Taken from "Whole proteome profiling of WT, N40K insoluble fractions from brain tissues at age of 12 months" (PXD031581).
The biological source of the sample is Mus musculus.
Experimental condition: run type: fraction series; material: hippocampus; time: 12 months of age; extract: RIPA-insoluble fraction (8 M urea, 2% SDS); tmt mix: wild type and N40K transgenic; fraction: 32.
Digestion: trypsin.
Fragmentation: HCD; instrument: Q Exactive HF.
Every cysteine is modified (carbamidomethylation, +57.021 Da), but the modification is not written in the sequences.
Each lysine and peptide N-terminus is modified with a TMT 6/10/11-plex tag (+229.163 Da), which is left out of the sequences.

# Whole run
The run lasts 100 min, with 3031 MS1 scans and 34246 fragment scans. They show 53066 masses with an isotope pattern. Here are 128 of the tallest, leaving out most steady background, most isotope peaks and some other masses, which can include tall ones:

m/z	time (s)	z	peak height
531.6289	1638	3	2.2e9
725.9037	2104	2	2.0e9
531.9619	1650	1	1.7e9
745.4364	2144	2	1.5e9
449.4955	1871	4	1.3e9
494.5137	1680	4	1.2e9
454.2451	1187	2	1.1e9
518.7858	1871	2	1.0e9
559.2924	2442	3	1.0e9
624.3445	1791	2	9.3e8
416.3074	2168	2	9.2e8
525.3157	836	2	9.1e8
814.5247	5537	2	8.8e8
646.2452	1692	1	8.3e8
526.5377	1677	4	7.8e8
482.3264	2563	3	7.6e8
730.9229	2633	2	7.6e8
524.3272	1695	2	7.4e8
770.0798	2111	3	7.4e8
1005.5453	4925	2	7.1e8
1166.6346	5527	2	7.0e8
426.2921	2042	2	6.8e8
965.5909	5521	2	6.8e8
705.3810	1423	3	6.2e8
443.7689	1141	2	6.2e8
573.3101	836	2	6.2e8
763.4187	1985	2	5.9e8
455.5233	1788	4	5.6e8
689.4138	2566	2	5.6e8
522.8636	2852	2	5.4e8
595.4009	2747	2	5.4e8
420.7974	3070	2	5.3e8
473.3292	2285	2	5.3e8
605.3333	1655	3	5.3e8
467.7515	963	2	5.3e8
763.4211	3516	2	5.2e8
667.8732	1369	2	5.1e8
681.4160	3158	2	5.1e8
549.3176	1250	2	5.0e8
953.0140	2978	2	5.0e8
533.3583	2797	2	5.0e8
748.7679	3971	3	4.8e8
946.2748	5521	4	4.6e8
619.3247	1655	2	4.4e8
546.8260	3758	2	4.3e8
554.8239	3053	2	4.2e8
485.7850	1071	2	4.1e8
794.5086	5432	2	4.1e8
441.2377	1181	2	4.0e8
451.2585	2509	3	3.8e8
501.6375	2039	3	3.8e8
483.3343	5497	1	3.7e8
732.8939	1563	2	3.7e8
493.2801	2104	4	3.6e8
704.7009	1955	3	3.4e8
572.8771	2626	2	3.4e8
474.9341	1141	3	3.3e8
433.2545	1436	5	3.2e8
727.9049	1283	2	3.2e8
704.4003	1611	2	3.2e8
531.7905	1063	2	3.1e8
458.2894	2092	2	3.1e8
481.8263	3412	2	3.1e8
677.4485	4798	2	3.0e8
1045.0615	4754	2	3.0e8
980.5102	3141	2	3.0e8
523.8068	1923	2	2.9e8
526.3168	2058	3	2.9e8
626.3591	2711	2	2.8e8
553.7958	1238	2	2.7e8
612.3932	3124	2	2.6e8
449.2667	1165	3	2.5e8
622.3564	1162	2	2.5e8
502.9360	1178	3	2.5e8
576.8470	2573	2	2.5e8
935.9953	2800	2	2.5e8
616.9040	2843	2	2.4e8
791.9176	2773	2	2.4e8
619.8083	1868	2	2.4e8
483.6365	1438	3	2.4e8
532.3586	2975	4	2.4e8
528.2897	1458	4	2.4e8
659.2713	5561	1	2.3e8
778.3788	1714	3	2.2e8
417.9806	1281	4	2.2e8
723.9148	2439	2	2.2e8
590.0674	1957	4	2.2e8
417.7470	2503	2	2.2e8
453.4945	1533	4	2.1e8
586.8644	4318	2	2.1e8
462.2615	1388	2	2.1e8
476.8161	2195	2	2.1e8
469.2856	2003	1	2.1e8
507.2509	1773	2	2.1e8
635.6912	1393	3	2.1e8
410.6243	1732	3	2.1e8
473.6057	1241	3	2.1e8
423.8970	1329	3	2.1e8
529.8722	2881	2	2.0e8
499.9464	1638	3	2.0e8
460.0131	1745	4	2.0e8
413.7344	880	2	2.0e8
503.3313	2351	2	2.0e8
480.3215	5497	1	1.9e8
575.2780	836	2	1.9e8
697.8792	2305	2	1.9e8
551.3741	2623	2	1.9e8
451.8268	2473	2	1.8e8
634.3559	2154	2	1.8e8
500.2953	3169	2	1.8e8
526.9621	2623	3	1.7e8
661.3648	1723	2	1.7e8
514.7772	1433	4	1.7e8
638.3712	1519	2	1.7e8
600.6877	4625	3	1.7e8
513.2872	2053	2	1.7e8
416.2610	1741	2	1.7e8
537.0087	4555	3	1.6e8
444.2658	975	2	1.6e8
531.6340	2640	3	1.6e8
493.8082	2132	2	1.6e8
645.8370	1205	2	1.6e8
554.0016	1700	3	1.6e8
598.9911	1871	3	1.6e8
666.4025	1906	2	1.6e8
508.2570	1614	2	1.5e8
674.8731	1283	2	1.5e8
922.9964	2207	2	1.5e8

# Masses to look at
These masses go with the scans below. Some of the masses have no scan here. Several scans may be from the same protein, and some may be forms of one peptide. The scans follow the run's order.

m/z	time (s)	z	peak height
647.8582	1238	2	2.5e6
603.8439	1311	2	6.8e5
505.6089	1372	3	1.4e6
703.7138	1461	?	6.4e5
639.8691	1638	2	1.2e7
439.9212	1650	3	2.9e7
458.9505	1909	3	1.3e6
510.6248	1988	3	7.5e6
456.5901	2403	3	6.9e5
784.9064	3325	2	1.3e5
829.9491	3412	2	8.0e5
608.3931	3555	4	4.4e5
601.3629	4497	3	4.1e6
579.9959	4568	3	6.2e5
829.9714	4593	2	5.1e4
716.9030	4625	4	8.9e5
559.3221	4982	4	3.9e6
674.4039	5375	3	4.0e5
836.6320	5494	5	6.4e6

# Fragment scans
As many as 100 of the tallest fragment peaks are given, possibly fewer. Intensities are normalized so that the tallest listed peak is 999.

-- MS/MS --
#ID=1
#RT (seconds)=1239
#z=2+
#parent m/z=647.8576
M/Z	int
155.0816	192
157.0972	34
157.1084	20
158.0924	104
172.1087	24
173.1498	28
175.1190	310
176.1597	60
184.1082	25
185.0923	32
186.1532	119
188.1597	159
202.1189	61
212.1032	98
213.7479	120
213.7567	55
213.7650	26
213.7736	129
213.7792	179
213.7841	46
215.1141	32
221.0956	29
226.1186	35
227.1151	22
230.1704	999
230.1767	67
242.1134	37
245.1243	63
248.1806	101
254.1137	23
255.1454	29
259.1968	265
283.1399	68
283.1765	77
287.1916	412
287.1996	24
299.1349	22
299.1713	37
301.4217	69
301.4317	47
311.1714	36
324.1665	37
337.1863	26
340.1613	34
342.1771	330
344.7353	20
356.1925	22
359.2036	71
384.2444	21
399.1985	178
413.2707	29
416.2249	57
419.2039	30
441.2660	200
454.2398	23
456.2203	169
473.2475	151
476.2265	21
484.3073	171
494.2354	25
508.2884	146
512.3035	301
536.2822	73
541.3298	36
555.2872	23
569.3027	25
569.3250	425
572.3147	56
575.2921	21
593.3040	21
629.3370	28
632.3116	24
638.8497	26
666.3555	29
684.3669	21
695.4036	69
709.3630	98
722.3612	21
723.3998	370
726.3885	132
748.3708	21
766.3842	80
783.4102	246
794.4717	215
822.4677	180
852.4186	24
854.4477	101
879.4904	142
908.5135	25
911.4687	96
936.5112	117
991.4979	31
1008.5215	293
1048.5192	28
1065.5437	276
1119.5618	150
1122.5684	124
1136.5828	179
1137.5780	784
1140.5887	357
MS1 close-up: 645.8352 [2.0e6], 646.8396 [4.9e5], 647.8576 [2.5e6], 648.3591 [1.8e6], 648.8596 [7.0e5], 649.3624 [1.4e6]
Match: GPGAGPGVGGPSR 99%
Ions assigned: 155.0816 internal PG, 157.0972 internal GV, 157.1084 y1-H2O, 158.0924 y1-NH3, 175.1190 y1, 185.0923 internal PS, 212.1032 internal GPG, 226.1186 internal PGA, 230.1704 cleaved tag, 242.1134 internal GPS, 245.1243 y2-NH3, 259.1968 a1, 283.1399 internal PGAG, 287.1916 b1, 299.1349 internal GGPS, 311.1714 internal GPGV, 342.1771 y3-NH3, 359.2036 y3, 384.2444 b2, 399.1985 y4-NH3, 413.2707 a3, 416.2249 y4, 441.2660 b3, 456.2203 y5-NH3, 473.2475 y5, 484.3073 a4, 512.3035 b4, 541.3298 a5, 555.2872 y6-NH3, 569.3250 b5, 572.3147 y6, 629.3370 y7, 638.8497 p-H2O(2+), 695.4036 a7, 709.3630 y8-NH3, 723.3998 b7, 726.3885 y8, 766.3842 y9-NH3, 783.4102 y9, 794.4717 a8, 822.4677 b8, 854.4477 y10, 879.4904 b9, 908.5135 a10, 911.4687 y11, 936.5112 b10, 991.4979 y12-NH3, 1008.5215 y12

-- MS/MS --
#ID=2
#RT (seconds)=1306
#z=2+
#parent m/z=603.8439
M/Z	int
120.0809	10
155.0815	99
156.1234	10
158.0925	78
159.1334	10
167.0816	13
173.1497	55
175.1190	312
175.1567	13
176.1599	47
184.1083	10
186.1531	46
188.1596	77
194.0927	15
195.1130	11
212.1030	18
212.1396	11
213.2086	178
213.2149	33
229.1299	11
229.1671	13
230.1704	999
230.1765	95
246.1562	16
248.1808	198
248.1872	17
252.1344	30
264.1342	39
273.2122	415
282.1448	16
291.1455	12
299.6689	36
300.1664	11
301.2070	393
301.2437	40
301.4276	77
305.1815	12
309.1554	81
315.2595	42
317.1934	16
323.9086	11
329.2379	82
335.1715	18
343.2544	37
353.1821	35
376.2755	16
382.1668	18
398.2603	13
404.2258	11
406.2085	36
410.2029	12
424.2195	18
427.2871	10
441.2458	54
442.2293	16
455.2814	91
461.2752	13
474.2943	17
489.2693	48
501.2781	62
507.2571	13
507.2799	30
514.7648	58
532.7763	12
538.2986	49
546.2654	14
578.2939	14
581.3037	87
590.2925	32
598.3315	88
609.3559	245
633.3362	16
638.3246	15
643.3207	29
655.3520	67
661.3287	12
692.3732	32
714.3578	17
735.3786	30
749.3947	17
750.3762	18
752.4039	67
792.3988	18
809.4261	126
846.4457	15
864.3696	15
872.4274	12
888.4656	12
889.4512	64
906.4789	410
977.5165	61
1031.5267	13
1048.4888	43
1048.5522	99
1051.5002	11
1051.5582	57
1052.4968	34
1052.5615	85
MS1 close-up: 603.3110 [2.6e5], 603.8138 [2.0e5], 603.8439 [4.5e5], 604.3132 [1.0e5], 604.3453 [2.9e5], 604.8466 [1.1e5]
Match: APGPGPPSAAR 99%
Ions assigned: 155.0815 internal PG, 158.0925 y1-NH3, 175.1190 y1, 195.1130 internal PP, 212.1030 internal GPG, 229.1299 y2-NH3, 230.1704 cleaved tag, 246.1562 y2, 252.1344 internal PGP, 264.1342 internal PPS-H2O, 273.2122 a1, 282.1448 internal PPS, 299.6689 y6(2+), 300.1664 y3-NH3, 301.2070 b1, 309.1554 internal PGPG, 317.1934 y3, 353.1821 internal PPSA, 398.2603 b2, 404.2258 y4, 406.2085 internal PGPGP, 424.2195 internal PPSAA, 427.2871 a3, 455.2814 b3, 501.2781 y5, 507.2571 internal PGPPSA, 581.3037 y6-NH3, 598.3315 y6, 609.3559 b5, 638.3246 y7-NH3, 655.3520 y7, 735.3786 y8-NH3, 752.4039 y8, 792.3988 y9-NH3, 809.4261 y9, 888.4656 y10-H2O, 889.4512 y10-NH3, 906.4789 y10

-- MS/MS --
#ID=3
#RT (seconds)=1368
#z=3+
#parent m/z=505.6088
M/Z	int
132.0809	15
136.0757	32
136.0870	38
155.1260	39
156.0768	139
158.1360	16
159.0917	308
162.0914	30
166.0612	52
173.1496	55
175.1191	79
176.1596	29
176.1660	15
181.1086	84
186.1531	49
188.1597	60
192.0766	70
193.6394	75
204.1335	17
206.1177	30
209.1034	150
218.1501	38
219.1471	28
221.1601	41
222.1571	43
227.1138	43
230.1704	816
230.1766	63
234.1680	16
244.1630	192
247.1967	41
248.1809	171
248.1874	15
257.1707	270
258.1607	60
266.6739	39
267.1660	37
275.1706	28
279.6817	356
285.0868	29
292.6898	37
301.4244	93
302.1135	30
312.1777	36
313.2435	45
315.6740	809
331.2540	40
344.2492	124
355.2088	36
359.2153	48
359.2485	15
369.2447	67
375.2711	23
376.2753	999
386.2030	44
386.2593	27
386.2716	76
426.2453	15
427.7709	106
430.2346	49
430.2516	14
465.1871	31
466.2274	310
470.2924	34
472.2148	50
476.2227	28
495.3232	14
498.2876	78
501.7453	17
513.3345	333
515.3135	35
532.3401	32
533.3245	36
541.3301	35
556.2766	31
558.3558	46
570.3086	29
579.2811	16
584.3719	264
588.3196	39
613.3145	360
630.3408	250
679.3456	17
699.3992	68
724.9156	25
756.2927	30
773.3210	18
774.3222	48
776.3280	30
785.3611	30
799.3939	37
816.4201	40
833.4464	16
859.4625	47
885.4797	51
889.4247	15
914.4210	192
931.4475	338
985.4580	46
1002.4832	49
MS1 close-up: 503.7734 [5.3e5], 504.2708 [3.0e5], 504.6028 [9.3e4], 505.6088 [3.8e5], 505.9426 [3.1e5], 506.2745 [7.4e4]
Match: REDWDAHK 99%
Ions assigned: 159.0917 immonium W, 181.1086 internal AH-CO, 193.6394 b1(2+), 209.1034 internal AH, 230.1704 cleaved tag, 257.1707 y2(2+), 258.1607 b2(2+), 292.6898 y3(2+), 302.1135 internal DW, 315.6740 b3(2+), 359.2485 y1-NH3, 376.2753 y1, 386.2716 b1, 466.2274 b5(2+), 495.3232 y2-H2O, 498.2876 b2-NH3, 501.7453 b6(2+), 513.3345 y2, 515.3135 b2, 556.2766 y7-H2O(2+), 584.3719 y3, 613.3145 b3-NH3, 630.3408 b3, 699.3992 y4, 799.3939 b4-NH3, 816.4201 b4, 885.4797 y5, 914.4210 b5-NH3, 931.4475 b5, 985.4580 b6-NH3, 1002.4832 b6

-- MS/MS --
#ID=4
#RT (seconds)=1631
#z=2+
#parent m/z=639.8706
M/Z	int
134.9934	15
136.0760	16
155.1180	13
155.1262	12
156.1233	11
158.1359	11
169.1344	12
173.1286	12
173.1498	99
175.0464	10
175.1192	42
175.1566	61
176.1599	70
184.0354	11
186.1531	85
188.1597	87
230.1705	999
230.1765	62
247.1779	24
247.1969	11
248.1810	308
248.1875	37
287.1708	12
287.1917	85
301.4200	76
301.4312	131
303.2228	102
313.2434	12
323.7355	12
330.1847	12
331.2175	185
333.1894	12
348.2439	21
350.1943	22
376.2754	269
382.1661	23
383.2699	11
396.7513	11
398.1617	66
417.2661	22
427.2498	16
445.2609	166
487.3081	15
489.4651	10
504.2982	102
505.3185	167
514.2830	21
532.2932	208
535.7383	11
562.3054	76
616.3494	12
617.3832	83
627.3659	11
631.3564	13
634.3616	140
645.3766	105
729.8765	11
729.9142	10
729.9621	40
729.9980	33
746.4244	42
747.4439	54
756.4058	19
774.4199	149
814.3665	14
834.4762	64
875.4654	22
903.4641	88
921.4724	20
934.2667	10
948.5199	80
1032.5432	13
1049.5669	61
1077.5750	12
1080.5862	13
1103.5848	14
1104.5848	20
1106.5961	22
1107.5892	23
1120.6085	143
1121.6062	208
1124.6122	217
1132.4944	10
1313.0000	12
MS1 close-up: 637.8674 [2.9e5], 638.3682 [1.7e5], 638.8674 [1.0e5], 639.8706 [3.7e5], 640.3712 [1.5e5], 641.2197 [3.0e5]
Match: TNSLEEK 99%
Ions assigned: 230.1705 cleaved tag, 303.2228 a1, 331.2175 b1, 376.2754 y1, 417.2661 a2, 427.2498 b2-H2O, 445.2609 b2, 487.3081 y2-H2O, 504.2982 a3, 505.3185 y2, 514.2830 b3-H2O, 532.2932 b3, 616.3494 y3-H2O, 617.3832 a4, 627.3659 b4-H2O, 631.3564 p-NH3(2+), 634.3616 y3, 645.3766 b4, 746.4244 a5, 747.4439 y4, 756.4058 b5-H2O, 774.4199 b5, 834.4762 y5, 875.4654 a6, 903.4641 b6, 948.5199 y6

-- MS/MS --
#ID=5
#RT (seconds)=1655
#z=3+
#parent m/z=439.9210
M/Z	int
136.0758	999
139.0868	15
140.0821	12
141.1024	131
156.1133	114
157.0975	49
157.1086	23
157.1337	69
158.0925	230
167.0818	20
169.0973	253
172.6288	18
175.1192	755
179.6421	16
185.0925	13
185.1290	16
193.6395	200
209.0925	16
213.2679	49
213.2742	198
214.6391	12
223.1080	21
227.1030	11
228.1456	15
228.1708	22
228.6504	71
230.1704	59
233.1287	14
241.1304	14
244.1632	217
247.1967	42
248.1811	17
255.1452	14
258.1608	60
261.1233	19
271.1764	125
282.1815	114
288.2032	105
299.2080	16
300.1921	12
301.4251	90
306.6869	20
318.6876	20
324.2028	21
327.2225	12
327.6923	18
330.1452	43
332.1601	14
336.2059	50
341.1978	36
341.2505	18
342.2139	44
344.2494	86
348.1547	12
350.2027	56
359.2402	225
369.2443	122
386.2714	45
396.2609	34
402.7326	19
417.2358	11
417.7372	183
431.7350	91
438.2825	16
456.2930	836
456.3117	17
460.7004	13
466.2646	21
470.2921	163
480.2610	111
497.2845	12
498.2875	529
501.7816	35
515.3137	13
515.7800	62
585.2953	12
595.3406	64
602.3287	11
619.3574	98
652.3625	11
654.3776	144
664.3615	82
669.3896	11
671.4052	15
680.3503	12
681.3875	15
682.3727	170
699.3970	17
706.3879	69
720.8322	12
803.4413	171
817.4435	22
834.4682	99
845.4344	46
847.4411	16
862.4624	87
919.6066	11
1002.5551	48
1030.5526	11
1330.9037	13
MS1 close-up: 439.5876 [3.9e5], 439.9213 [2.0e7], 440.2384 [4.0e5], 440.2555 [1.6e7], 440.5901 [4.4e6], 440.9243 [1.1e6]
Match: REPSYPALR 99%
Ions assigned: 136.0758 immonium Y, 141.1024 internal PA-CO, 157.0975 internal PS-CO, 157.1086 y1-H2O, 157.1337 internal AL-CO, 158.0925 y1-NH3, 167.0818 internal PS-H2O, 169.0973 internal PA, 175.1192 y1, 185.0925 internal PS, 185.1290 internal AL, 193.6395 b1(2+), 209.0925 internal EP-H2O, 227.1030 internal EP, 228.6504 y4(2+), 230.1704 cleaved tag, 233.1287 internal YP-CO, 258.1608 b2(2+), 261.1233 internal YP, 271.1764 y2-NH3, 282.1815 internal PAL, 288.2032 y2, 306.6869 b3(2+), 330.1452 internal PSY-H2O, 332.1601 internal YPA, 341.1978 b4-H2O(2+), 342.2139 y3-NH3, 348.1547 internal PSY, 350.2027 b4(2+), 359.2402 y3, 386.2714 b1, 431.7350 b5(2+), 438.2825 y4-H2O, 456.2930 y4, 480.2610 b6(2+), 498.2875 b2-NH3, 515.3137 b2, 515.7800 b7(2+), 595.3406 b3-NH3, 602.3287 y5-NH3, 619.3574 y5, 671.4052 a4, 681.3875 b4-H2O, 682.3727 b4-NH3, 699.3970 b4, 706.3879 y6, 803.4413 y7, 834.4682 a5, 845.4344 b5-NH3, 862.4624 b5, 1002.5551 a7, 1030.5526 b7

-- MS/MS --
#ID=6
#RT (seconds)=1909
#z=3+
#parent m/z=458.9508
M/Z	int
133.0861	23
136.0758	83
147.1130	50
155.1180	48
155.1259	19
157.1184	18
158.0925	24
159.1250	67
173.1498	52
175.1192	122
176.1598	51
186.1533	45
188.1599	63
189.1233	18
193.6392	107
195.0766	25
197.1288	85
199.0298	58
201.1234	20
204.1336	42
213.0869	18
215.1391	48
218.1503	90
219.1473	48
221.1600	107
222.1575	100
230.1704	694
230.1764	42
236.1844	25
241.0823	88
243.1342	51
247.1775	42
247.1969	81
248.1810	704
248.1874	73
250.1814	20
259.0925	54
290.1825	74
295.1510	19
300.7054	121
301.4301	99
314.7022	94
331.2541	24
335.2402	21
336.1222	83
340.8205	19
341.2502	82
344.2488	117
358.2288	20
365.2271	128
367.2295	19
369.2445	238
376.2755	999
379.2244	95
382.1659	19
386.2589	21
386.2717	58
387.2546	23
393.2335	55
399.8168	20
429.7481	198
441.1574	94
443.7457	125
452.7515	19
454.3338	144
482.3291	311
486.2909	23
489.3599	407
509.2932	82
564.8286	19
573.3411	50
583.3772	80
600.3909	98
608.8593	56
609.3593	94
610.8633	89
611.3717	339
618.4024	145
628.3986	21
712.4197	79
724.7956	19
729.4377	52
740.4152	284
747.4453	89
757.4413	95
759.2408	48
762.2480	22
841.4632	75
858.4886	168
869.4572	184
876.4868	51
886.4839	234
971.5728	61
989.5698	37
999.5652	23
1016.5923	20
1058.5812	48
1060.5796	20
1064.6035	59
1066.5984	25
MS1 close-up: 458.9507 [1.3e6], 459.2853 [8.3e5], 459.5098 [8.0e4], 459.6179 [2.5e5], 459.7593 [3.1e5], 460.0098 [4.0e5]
Match: RLEEEIK 99%
Ions assigned: 193.6392 b1(2+), 215.1391 internal LE-CO, 230.1704 cleaved tag, 241.0823 internal EE-H2O, 243.1342 internal LE, 250.1814 b2(2+), 259.0925 internal EE, 314.7022 b3(2+), 376.2755 y1, 379.2244 b4(2+), 386.2717 b1, 443.7457 b5(2+), 482.3291 b2-NH3, 489.3599 y2, 600.3909 y3-H2O, 611.3717 b3-NH3, 618.4024 y3, 628.3986 b3, 729.4377 y4-H2O, 740.4152 b4-NH3, 747.4453 y4, 757.4413 b4, 858.4886 a5, 869.4572 b5-NH3, 876.4868 y5, 886.4839 b5, 971.5728 a6, 989.5698 y6, 999.5652 b6

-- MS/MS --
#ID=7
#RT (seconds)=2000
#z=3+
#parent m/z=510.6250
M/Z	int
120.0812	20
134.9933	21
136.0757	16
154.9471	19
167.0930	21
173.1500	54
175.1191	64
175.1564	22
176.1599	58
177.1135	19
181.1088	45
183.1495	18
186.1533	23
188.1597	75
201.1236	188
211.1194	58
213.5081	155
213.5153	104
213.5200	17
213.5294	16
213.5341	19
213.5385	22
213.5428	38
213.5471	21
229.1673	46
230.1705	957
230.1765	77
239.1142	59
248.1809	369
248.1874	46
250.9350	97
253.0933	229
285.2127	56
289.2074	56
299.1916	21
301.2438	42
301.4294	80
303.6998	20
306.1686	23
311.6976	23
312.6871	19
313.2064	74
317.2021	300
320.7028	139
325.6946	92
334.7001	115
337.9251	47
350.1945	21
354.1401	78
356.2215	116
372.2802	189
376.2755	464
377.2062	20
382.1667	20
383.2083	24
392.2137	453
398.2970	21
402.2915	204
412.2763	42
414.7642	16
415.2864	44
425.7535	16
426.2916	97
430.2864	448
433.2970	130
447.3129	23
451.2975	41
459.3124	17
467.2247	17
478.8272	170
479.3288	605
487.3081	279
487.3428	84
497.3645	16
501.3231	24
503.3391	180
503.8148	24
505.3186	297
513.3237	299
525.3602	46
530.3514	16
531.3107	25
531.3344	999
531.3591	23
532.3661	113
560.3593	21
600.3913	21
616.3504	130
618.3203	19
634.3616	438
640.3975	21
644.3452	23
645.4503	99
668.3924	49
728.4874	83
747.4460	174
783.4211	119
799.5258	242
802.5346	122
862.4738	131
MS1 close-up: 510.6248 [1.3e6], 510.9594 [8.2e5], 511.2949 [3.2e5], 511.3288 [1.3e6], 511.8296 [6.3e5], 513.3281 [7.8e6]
Match: SITHDIEEK 99%
Ions assigned: 211.1194 internal TH-CO, 230.1705 cleaved tag, 239.1142 internal TH, 253.0933 internal HD, 289.2074 a1, 317.2021 b1, 325.6946 b4-H2O(2+), 334.7001 b4(2+), 354.1401 internal THD, 376.2755 y1, 383.2083 b5-H2O(2+), 392.2137 b5(2+), 402.2915 a2, 412.2763 b2-H2O, 430.2864 b2, 467.2247 internal ITHD, 487.3081 y2-H2O, 503.3391 a3, 505.3186 y2, 513.3237 b3-H2O, 531.3344 b3, 616.3504 y3-H2O, 634.3616 y3, 640.3975 a4, 668.3924 b4, 747.4460 y4, 783.4211 b5, 862.4738 y5

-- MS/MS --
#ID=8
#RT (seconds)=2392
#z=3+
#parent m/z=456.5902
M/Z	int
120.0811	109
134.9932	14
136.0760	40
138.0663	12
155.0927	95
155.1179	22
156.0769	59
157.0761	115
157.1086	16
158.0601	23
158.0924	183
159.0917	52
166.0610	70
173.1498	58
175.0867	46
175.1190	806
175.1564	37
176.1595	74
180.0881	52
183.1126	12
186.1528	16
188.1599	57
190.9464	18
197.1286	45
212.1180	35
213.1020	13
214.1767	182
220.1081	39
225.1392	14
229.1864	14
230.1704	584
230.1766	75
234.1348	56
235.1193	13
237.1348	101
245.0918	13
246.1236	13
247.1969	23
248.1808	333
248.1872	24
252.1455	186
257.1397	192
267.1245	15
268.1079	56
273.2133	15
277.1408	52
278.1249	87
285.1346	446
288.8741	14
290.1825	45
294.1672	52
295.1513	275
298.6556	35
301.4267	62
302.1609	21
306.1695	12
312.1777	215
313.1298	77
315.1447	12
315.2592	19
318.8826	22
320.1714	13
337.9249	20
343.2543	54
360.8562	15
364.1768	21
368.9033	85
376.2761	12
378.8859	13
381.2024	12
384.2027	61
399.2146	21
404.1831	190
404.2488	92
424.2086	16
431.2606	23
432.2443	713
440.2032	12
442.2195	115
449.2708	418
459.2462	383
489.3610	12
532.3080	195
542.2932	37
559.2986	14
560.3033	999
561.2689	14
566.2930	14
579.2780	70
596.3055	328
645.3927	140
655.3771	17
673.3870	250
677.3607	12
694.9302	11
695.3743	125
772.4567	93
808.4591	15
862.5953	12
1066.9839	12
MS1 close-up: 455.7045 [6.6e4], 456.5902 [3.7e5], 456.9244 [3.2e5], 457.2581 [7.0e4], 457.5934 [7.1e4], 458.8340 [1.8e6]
Match: W(ox)QIVHFHR 90%
Ions assigned: 120.0811 immonium F, 157.1086 y1-H2O, 158.0924 y1-NH3, 159.0917 immonium W, 175.1190 y1, 230.1704 cleaved tag, 237.1348 internal VH, 257.1397 internal HF-CO, 285.1346 internal HF, 294.1672 y2-H2O, 295.1513 y2-NH3, 298.6556 y4(2+), 312.1777 y2, 384.2027 internal VHF, 404.2488 a1, 432.2443 b1, 442.2195 y3-NH3, 459.2462 y3, 532.3080 a2, 542.2932 b2-H2O, 560.3033 b2, 579.2780 y4-NH3, 596.3055 y4, 645.3927 a3, 655.3771 b3-H2O, 673.3870 b3, 695.3743 y5, 772.4567 b4, 808.4591 y6

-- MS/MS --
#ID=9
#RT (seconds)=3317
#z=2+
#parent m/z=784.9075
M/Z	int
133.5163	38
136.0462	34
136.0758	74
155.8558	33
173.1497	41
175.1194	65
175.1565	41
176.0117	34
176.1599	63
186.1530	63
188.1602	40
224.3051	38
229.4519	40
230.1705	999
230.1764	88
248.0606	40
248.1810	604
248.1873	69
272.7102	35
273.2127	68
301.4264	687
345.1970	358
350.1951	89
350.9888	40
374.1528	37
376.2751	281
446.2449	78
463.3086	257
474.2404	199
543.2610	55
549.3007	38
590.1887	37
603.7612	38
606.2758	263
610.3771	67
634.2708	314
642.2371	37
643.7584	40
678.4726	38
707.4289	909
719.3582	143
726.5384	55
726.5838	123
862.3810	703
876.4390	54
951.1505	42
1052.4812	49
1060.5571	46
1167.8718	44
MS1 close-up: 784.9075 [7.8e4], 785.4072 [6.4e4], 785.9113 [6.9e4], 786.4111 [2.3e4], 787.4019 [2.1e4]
Match: DECIDPFSK 99%
Ions assigned: 230.1705 cleaved tag, 345.1970 b1, 376.2751 y1, 446.2449 a2, 463.3086 y2, 474.2404 b2, 606.2758 a3, 610.3771 y3, 634.2708 b3, 707.4289 y4, 862.3810 b5

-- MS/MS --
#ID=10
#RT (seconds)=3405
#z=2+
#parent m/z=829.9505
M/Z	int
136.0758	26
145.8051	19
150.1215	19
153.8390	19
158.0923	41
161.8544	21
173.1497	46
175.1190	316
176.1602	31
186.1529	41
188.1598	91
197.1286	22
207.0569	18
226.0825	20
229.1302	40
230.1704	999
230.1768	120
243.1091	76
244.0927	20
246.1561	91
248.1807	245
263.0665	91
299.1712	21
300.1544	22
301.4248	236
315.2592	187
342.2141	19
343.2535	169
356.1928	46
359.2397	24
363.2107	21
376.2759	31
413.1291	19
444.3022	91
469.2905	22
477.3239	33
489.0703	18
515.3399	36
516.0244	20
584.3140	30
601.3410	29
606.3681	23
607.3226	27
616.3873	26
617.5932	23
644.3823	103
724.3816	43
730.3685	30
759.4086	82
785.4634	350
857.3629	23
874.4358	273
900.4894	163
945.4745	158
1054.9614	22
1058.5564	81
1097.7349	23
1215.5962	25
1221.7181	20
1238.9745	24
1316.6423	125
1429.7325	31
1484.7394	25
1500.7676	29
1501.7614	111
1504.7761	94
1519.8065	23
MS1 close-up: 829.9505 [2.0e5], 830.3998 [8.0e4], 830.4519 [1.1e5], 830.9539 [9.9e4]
Match: LTAEDDALNQIAR 99%
Ions assigned: 158.0923 y1-NH3, 175.1190 y1, 229.1302 y2-NH3, 230.1704 cleaved tag, 243.1091 internal NQ, 246.1561 y2, 299.1712 internal ALN, 300.1544 internal DAL, 315.2592 a1, 342.2141 y3-NH3, 343.2535 b1, 356.1928 internal LNQ, 359.2397 y3, 444.3022 b2, 469.2905 y4-H2O, 515.3399 b3, 584.3140 y5-NH3, 601.3410 y5, 616.3873 a4, 644.3823 b4, 759.4086 b5, 785.4634 y7, 874.4358 b6, 900.4894 y8, 945.4745 b7, 1058.5564 b8, 1215.5962 y11, 1316.6423 y12

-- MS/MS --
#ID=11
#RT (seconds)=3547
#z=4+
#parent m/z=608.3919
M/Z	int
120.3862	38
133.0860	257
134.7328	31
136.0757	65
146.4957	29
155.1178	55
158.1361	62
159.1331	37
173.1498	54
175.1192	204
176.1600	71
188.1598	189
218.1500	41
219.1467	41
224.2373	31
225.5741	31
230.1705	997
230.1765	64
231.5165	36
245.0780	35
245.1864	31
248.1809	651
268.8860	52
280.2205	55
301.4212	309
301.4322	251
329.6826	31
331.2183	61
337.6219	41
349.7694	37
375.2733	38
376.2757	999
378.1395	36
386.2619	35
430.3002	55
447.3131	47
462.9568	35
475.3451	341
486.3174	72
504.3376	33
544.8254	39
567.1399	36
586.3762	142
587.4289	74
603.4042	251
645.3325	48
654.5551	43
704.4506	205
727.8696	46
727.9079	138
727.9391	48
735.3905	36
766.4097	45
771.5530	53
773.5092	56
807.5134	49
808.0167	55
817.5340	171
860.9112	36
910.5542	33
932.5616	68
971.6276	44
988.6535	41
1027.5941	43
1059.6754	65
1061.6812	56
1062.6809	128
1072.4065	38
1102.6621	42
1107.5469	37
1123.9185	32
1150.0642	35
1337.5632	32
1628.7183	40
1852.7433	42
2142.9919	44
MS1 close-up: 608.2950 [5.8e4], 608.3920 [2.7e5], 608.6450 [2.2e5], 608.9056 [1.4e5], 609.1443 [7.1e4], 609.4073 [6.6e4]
Match: KLAAEKGIDLTQVK 99%
Ions assigned: 230.1705 cleaved tag, 376.2757 y1, 475.3451 y2, 486.3174 b5(2+), 586.3762 y3-NH3, 587.4289 b1, 603.4042 y3, 704.4506 y4, 771.5530 b3, 807.5134 b9(2+), 808.0167 b9(2+) isotope, 817.5340 y5, 932.5616 y6, 971.6276 b5, 1102.6621 y8

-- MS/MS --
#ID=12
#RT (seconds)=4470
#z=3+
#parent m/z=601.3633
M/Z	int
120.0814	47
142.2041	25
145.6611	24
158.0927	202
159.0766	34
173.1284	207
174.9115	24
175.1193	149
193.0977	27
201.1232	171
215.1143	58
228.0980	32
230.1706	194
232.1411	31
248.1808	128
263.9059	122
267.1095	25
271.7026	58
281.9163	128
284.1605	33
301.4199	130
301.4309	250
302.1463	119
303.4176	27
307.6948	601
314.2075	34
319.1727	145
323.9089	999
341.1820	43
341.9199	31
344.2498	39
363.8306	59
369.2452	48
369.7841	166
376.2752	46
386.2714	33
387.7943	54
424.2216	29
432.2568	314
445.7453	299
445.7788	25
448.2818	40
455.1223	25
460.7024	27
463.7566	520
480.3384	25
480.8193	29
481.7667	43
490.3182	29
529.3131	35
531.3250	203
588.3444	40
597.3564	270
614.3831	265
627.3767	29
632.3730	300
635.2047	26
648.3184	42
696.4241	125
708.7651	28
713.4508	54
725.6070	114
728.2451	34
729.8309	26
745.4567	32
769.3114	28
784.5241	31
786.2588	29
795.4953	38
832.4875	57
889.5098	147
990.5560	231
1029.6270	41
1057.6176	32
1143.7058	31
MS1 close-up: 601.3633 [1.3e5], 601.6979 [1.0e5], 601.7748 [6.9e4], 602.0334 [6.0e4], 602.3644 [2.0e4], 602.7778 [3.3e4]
Match: RLDVVTGSLTVLSGR 99%
Ions assigned: 158.0927 y1-NH3, 159.0766 internal TG, 173.1284 internal VT-CO, 175.1193 y1, 201.1232 internal VT, 215.1143 y2-NH3, 230.1706 cleaved tag, 232.1411 y2, 302.1463 y3-NH3, 307.6948 b3(2+), 314.2075 internal LTV, 319.1727 y3, 386.2714 b1, 432.2568 y4, 448.2818 b6-H2O(2+), 529.3131 b8(2+), 531.3250 y5, 597.3564 b3-NH3, 614.3831 b3, 627.3767 b10-H2O(2+), 632.3730 y6, 696.4241 b4-NH3, 713.4508 b4, 745.4567 y7, 795.4953 b5-NH3, 832.4875 y8, 889.5098 y9, 990.5560 y10, 1029.6270 a8, 1057.6176 b8

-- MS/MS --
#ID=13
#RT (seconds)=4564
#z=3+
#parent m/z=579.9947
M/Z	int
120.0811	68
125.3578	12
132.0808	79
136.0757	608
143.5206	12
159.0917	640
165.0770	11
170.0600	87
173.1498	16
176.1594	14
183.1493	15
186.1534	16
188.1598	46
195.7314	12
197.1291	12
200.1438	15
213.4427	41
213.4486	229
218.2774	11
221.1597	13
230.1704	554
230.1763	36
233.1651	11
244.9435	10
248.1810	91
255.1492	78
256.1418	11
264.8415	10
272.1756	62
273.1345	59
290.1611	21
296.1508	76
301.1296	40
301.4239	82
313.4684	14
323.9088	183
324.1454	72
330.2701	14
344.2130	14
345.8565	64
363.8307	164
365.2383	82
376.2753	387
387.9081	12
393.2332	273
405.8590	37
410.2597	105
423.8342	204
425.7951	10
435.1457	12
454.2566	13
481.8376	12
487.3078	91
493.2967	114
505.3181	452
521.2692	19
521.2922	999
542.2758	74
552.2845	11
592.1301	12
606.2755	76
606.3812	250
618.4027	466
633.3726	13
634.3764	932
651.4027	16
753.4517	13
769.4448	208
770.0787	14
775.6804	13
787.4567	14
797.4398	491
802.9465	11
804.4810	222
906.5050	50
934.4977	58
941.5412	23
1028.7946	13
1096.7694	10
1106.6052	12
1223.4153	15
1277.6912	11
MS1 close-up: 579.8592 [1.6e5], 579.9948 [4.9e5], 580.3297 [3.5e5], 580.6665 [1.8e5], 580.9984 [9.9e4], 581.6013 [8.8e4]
Match: YQLYHWLEK 99%
Ions assigned: 136.0757 immonium Y, 159.0917 immonium W, 230.1704 cleaved tag, 273.1345 internal YH-CO, 296.1508 internal HW-CO, 301.1296 internal YH, 324.1454 internal HW, 365.2383 a1, 376.2753 y1, 393.2332 b1, 487.3078 y2-H2O, 493.2967 a2, 505.3181 y2, 521.2922 b2, 542.2758 internal QLYH, 552.2845 b6-NH3(2+), 606.3812 a3, 618.4027 y3, 634.3764 b3, 769.4448 a4, 787.4567 y4-NH3, 797.4398 b4, 804.4810 y4, 906.5050 a5, 934.4977 b5, 941.5412 y5

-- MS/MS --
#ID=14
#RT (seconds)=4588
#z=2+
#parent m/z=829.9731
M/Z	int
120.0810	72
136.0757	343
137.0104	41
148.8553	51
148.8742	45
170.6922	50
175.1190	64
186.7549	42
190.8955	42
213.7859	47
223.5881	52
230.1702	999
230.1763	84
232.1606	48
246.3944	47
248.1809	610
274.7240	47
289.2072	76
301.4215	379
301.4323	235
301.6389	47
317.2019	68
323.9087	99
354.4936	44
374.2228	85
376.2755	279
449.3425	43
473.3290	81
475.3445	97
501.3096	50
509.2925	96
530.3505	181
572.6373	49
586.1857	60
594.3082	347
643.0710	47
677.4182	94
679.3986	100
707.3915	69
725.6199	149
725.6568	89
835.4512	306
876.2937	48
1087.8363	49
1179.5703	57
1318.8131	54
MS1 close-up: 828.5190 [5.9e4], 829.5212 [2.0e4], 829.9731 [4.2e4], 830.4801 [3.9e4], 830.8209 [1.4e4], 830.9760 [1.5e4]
Match: SGYGIQFFGPK 99%
Ions assigned: 120.0810 immonium F, 136.0757 immonium Y, 230.1702 cleaved tag, 289.2072 a1, 317.2019 b1, 374.2228 b2, 376.2755 y1, 473.3290 y2, 509.2925 a3, 530.3505 y3, 594.3082 b4, 677.4182 y4, 679.3986 a5, 707.3915 b5, 835.4512 b6

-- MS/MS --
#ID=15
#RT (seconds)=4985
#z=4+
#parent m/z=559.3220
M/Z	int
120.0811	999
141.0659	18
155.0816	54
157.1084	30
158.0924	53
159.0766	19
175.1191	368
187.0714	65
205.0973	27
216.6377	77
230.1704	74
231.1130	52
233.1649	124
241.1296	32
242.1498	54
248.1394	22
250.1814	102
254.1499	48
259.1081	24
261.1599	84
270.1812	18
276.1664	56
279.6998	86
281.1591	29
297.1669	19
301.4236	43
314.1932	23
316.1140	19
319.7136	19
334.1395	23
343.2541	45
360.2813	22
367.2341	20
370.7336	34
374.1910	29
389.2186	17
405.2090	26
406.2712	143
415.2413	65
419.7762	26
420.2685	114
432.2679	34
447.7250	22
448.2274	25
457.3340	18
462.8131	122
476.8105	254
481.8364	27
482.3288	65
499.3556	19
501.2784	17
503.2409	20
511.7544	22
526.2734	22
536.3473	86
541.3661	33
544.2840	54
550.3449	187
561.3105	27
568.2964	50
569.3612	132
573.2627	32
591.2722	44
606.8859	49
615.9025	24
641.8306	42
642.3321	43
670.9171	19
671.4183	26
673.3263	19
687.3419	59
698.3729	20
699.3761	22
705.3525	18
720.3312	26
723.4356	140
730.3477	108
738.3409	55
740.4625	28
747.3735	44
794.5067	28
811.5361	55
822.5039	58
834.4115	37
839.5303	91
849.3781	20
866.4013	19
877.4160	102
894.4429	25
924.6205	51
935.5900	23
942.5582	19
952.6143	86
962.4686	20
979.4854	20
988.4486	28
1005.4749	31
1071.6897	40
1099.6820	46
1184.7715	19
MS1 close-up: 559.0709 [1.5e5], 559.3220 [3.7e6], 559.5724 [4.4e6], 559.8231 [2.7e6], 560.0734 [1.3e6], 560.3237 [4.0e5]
Match: LRSPGVLFLQFGEETRR 99%
Ions assigned: 120.0811 immonium F, 155.0816 internal PG, 157.1084 y1-H2O, 158.0924 y1-NH3, 159.0766 internal GE-CO, 175.1191 y1, 187.0714 internal GE, 205.0973 internal FG, 216.6377 y3(2+), 230.1704 cleaved tag, 233.1649 internal LF-CO, 242.1498 internal LQ, 250.1814 b2(2+), 254.1499 internal PGV, 261.1599 internal LF, 270.1812 internal GVL, 281.1591 y4(2+), 314.1932 y2-NH3, 316.1140 internal GEE, 334.1395 internal FGE, 343.2541 b1, 367.2341 internal PGVL, 370.7336 b5(2+), 374.1910 y6(2+), 389.2186 internal FLQ, 415.2413 y3-NH3, 420.2685 b6(2+), 432.2679 y3, 447.7250 y7(2+), 448.2274 y7(2+) isotope, 476.8105 b7(2+), 482.3288 b2-NH3, 499.3556 b2, 503.2409 y8-NH3(2+), 511.7544 y8(2+), 544.2840 y4-NH3, 550.3449 b8(2+), 561.3105 y4, 568.2964 y9(2+), 569.3612 b3-NH3, 606.8859 b9(2+), 641.8306 y10(2+), 642.3321 y10(2+) isotope, 670.9171 b10(2+), 671.4183 b10(2+) isotope, 673.3263 y5-NH3, 698.3729 y11(2+), 723.4356 b5-NH3, 730.3477 y6-NH3, 740.4625 b5, 747.3735 y6, 811.5361 a6, 822.5039 b6-NH3, 839.5303 b6, 877.4160 y7-NH3, 894.4429 y7, 924.6205 a7, 935.5900 b7-NH3, 952.6143 b7, 1005.4749 y8-NH3, 1071.6897 a8, 1099.6820 b8

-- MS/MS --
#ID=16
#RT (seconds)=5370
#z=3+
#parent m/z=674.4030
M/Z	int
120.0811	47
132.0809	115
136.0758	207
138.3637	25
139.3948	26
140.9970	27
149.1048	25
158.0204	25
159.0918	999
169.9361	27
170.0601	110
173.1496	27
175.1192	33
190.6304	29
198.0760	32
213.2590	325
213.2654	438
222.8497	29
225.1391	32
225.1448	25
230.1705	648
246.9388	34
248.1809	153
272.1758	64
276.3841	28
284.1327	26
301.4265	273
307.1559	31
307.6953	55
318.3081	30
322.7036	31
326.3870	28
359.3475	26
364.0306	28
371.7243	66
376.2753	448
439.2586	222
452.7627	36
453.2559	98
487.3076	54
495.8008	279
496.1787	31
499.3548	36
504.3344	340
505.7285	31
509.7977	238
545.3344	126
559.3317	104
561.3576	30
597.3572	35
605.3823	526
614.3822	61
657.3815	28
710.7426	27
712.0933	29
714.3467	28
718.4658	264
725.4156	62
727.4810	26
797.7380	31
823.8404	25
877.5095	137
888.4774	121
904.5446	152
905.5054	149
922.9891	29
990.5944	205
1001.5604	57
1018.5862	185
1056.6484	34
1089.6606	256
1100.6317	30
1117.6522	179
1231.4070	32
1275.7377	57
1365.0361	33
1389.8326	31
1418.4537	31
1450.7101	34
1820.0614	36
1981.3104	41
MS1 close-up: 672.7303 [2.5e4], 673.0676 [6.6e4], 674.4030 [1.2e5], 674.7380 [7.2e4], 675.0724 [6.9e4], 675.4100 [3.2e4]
Match: IRDQYLVWLTQK 99%
Ions assigned: 136.0758 immonium Y, 159.0918 immonium W, 230.1705 cleaved tag, 307.6953 b3(2+), 371.7243 b4(2+), 376.2753 y1, 453.2559 b5(2+), 487.3076 y2-NH3, 499.3548 b2, 504.3344 y2, 509.7977 b6(2+), 559.3317 b7(2+), 597.3572 b3-NH3, 605.3823 y3, 614.3822 b3, 718.4658 y4, 725.4156 b4-NH3, 877.5095 a5, 888.4774 b5-NH3, 904.5446 y5, 905.5054 b5, 990.5944 a6, 1001.5604 b6-NH3, 1018.5862 b6, 1089.6606 a7, 1100.6317 b7-NH3, 1117.6522 b7

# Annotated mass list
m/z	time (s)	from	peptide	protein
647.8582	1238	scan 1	GPGAGPGVGGPSR	Emilin1
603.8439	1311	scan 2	APGPGPPSAAR	Pik3r2
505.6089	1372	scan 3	REDWDAHK	Ajm1
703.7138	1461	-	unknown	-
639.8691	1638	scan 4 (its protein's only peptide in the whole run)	TNSLEEK	Gad1 (rests on one peptide)
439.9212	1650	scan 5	REPSYPALR	Ajm1
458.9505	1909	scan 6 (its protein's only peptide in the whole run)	RLEEEIK	Ift81 (rests on one peptide)
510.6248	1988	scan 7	SITHDIEEK	Septin9
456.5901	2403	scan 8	W(ox)QIVHFHR	Camk2a
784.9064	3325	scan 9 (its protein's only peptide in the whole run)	DECIDPFSK	Ctdp1 (rests on one peptide)
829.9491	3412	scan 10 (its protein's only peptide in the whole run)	LTAEDDALNQIAR	Lrrfip1 (rests on one peptide)
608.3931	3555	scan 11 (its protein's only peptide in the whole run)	KLAAEKGIDLTQVK	Dlat (rests on one peptide)
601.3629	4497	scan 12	RLDVVTGSLTVLSGR	Emilin1
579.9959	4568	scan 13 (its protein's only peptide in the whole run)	YQLYHWLEK	Dmxl1 (rests on one peptide)
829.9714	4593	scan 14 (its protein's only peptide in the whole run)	SGYGIQFFGPK	Morn3 (rests on one peptide)
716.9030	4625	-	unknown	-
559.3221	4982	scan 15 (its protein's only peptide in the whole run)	LRSPGVLFLQFGEETRR	Srcin1 (rests on one peptide)
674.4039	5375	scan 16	IRDQYLVWLTQK	Pik3r2
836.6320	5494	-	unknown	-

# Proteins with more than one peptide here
- Scans 1 and 12: 2 peptides of EMILIN-1 (Emilin1, Q99K41). These scans cover residues 369-383 and 612-624 of its 1017 residues.
- Scans 2 and 16: 2 peptides of Phosphatidylinositol 3-kinase regulatory subunit beta (Pik3r2, O08908). These scans cover residues 567-578 and 712-722 of its 722 residues.
- Scans 3 and 5: 2 peptides of Apical junction component 1 homolog (Ajm1, A2AJA9). These scans cover residues 132-140 and 700-707 of its 974 residues.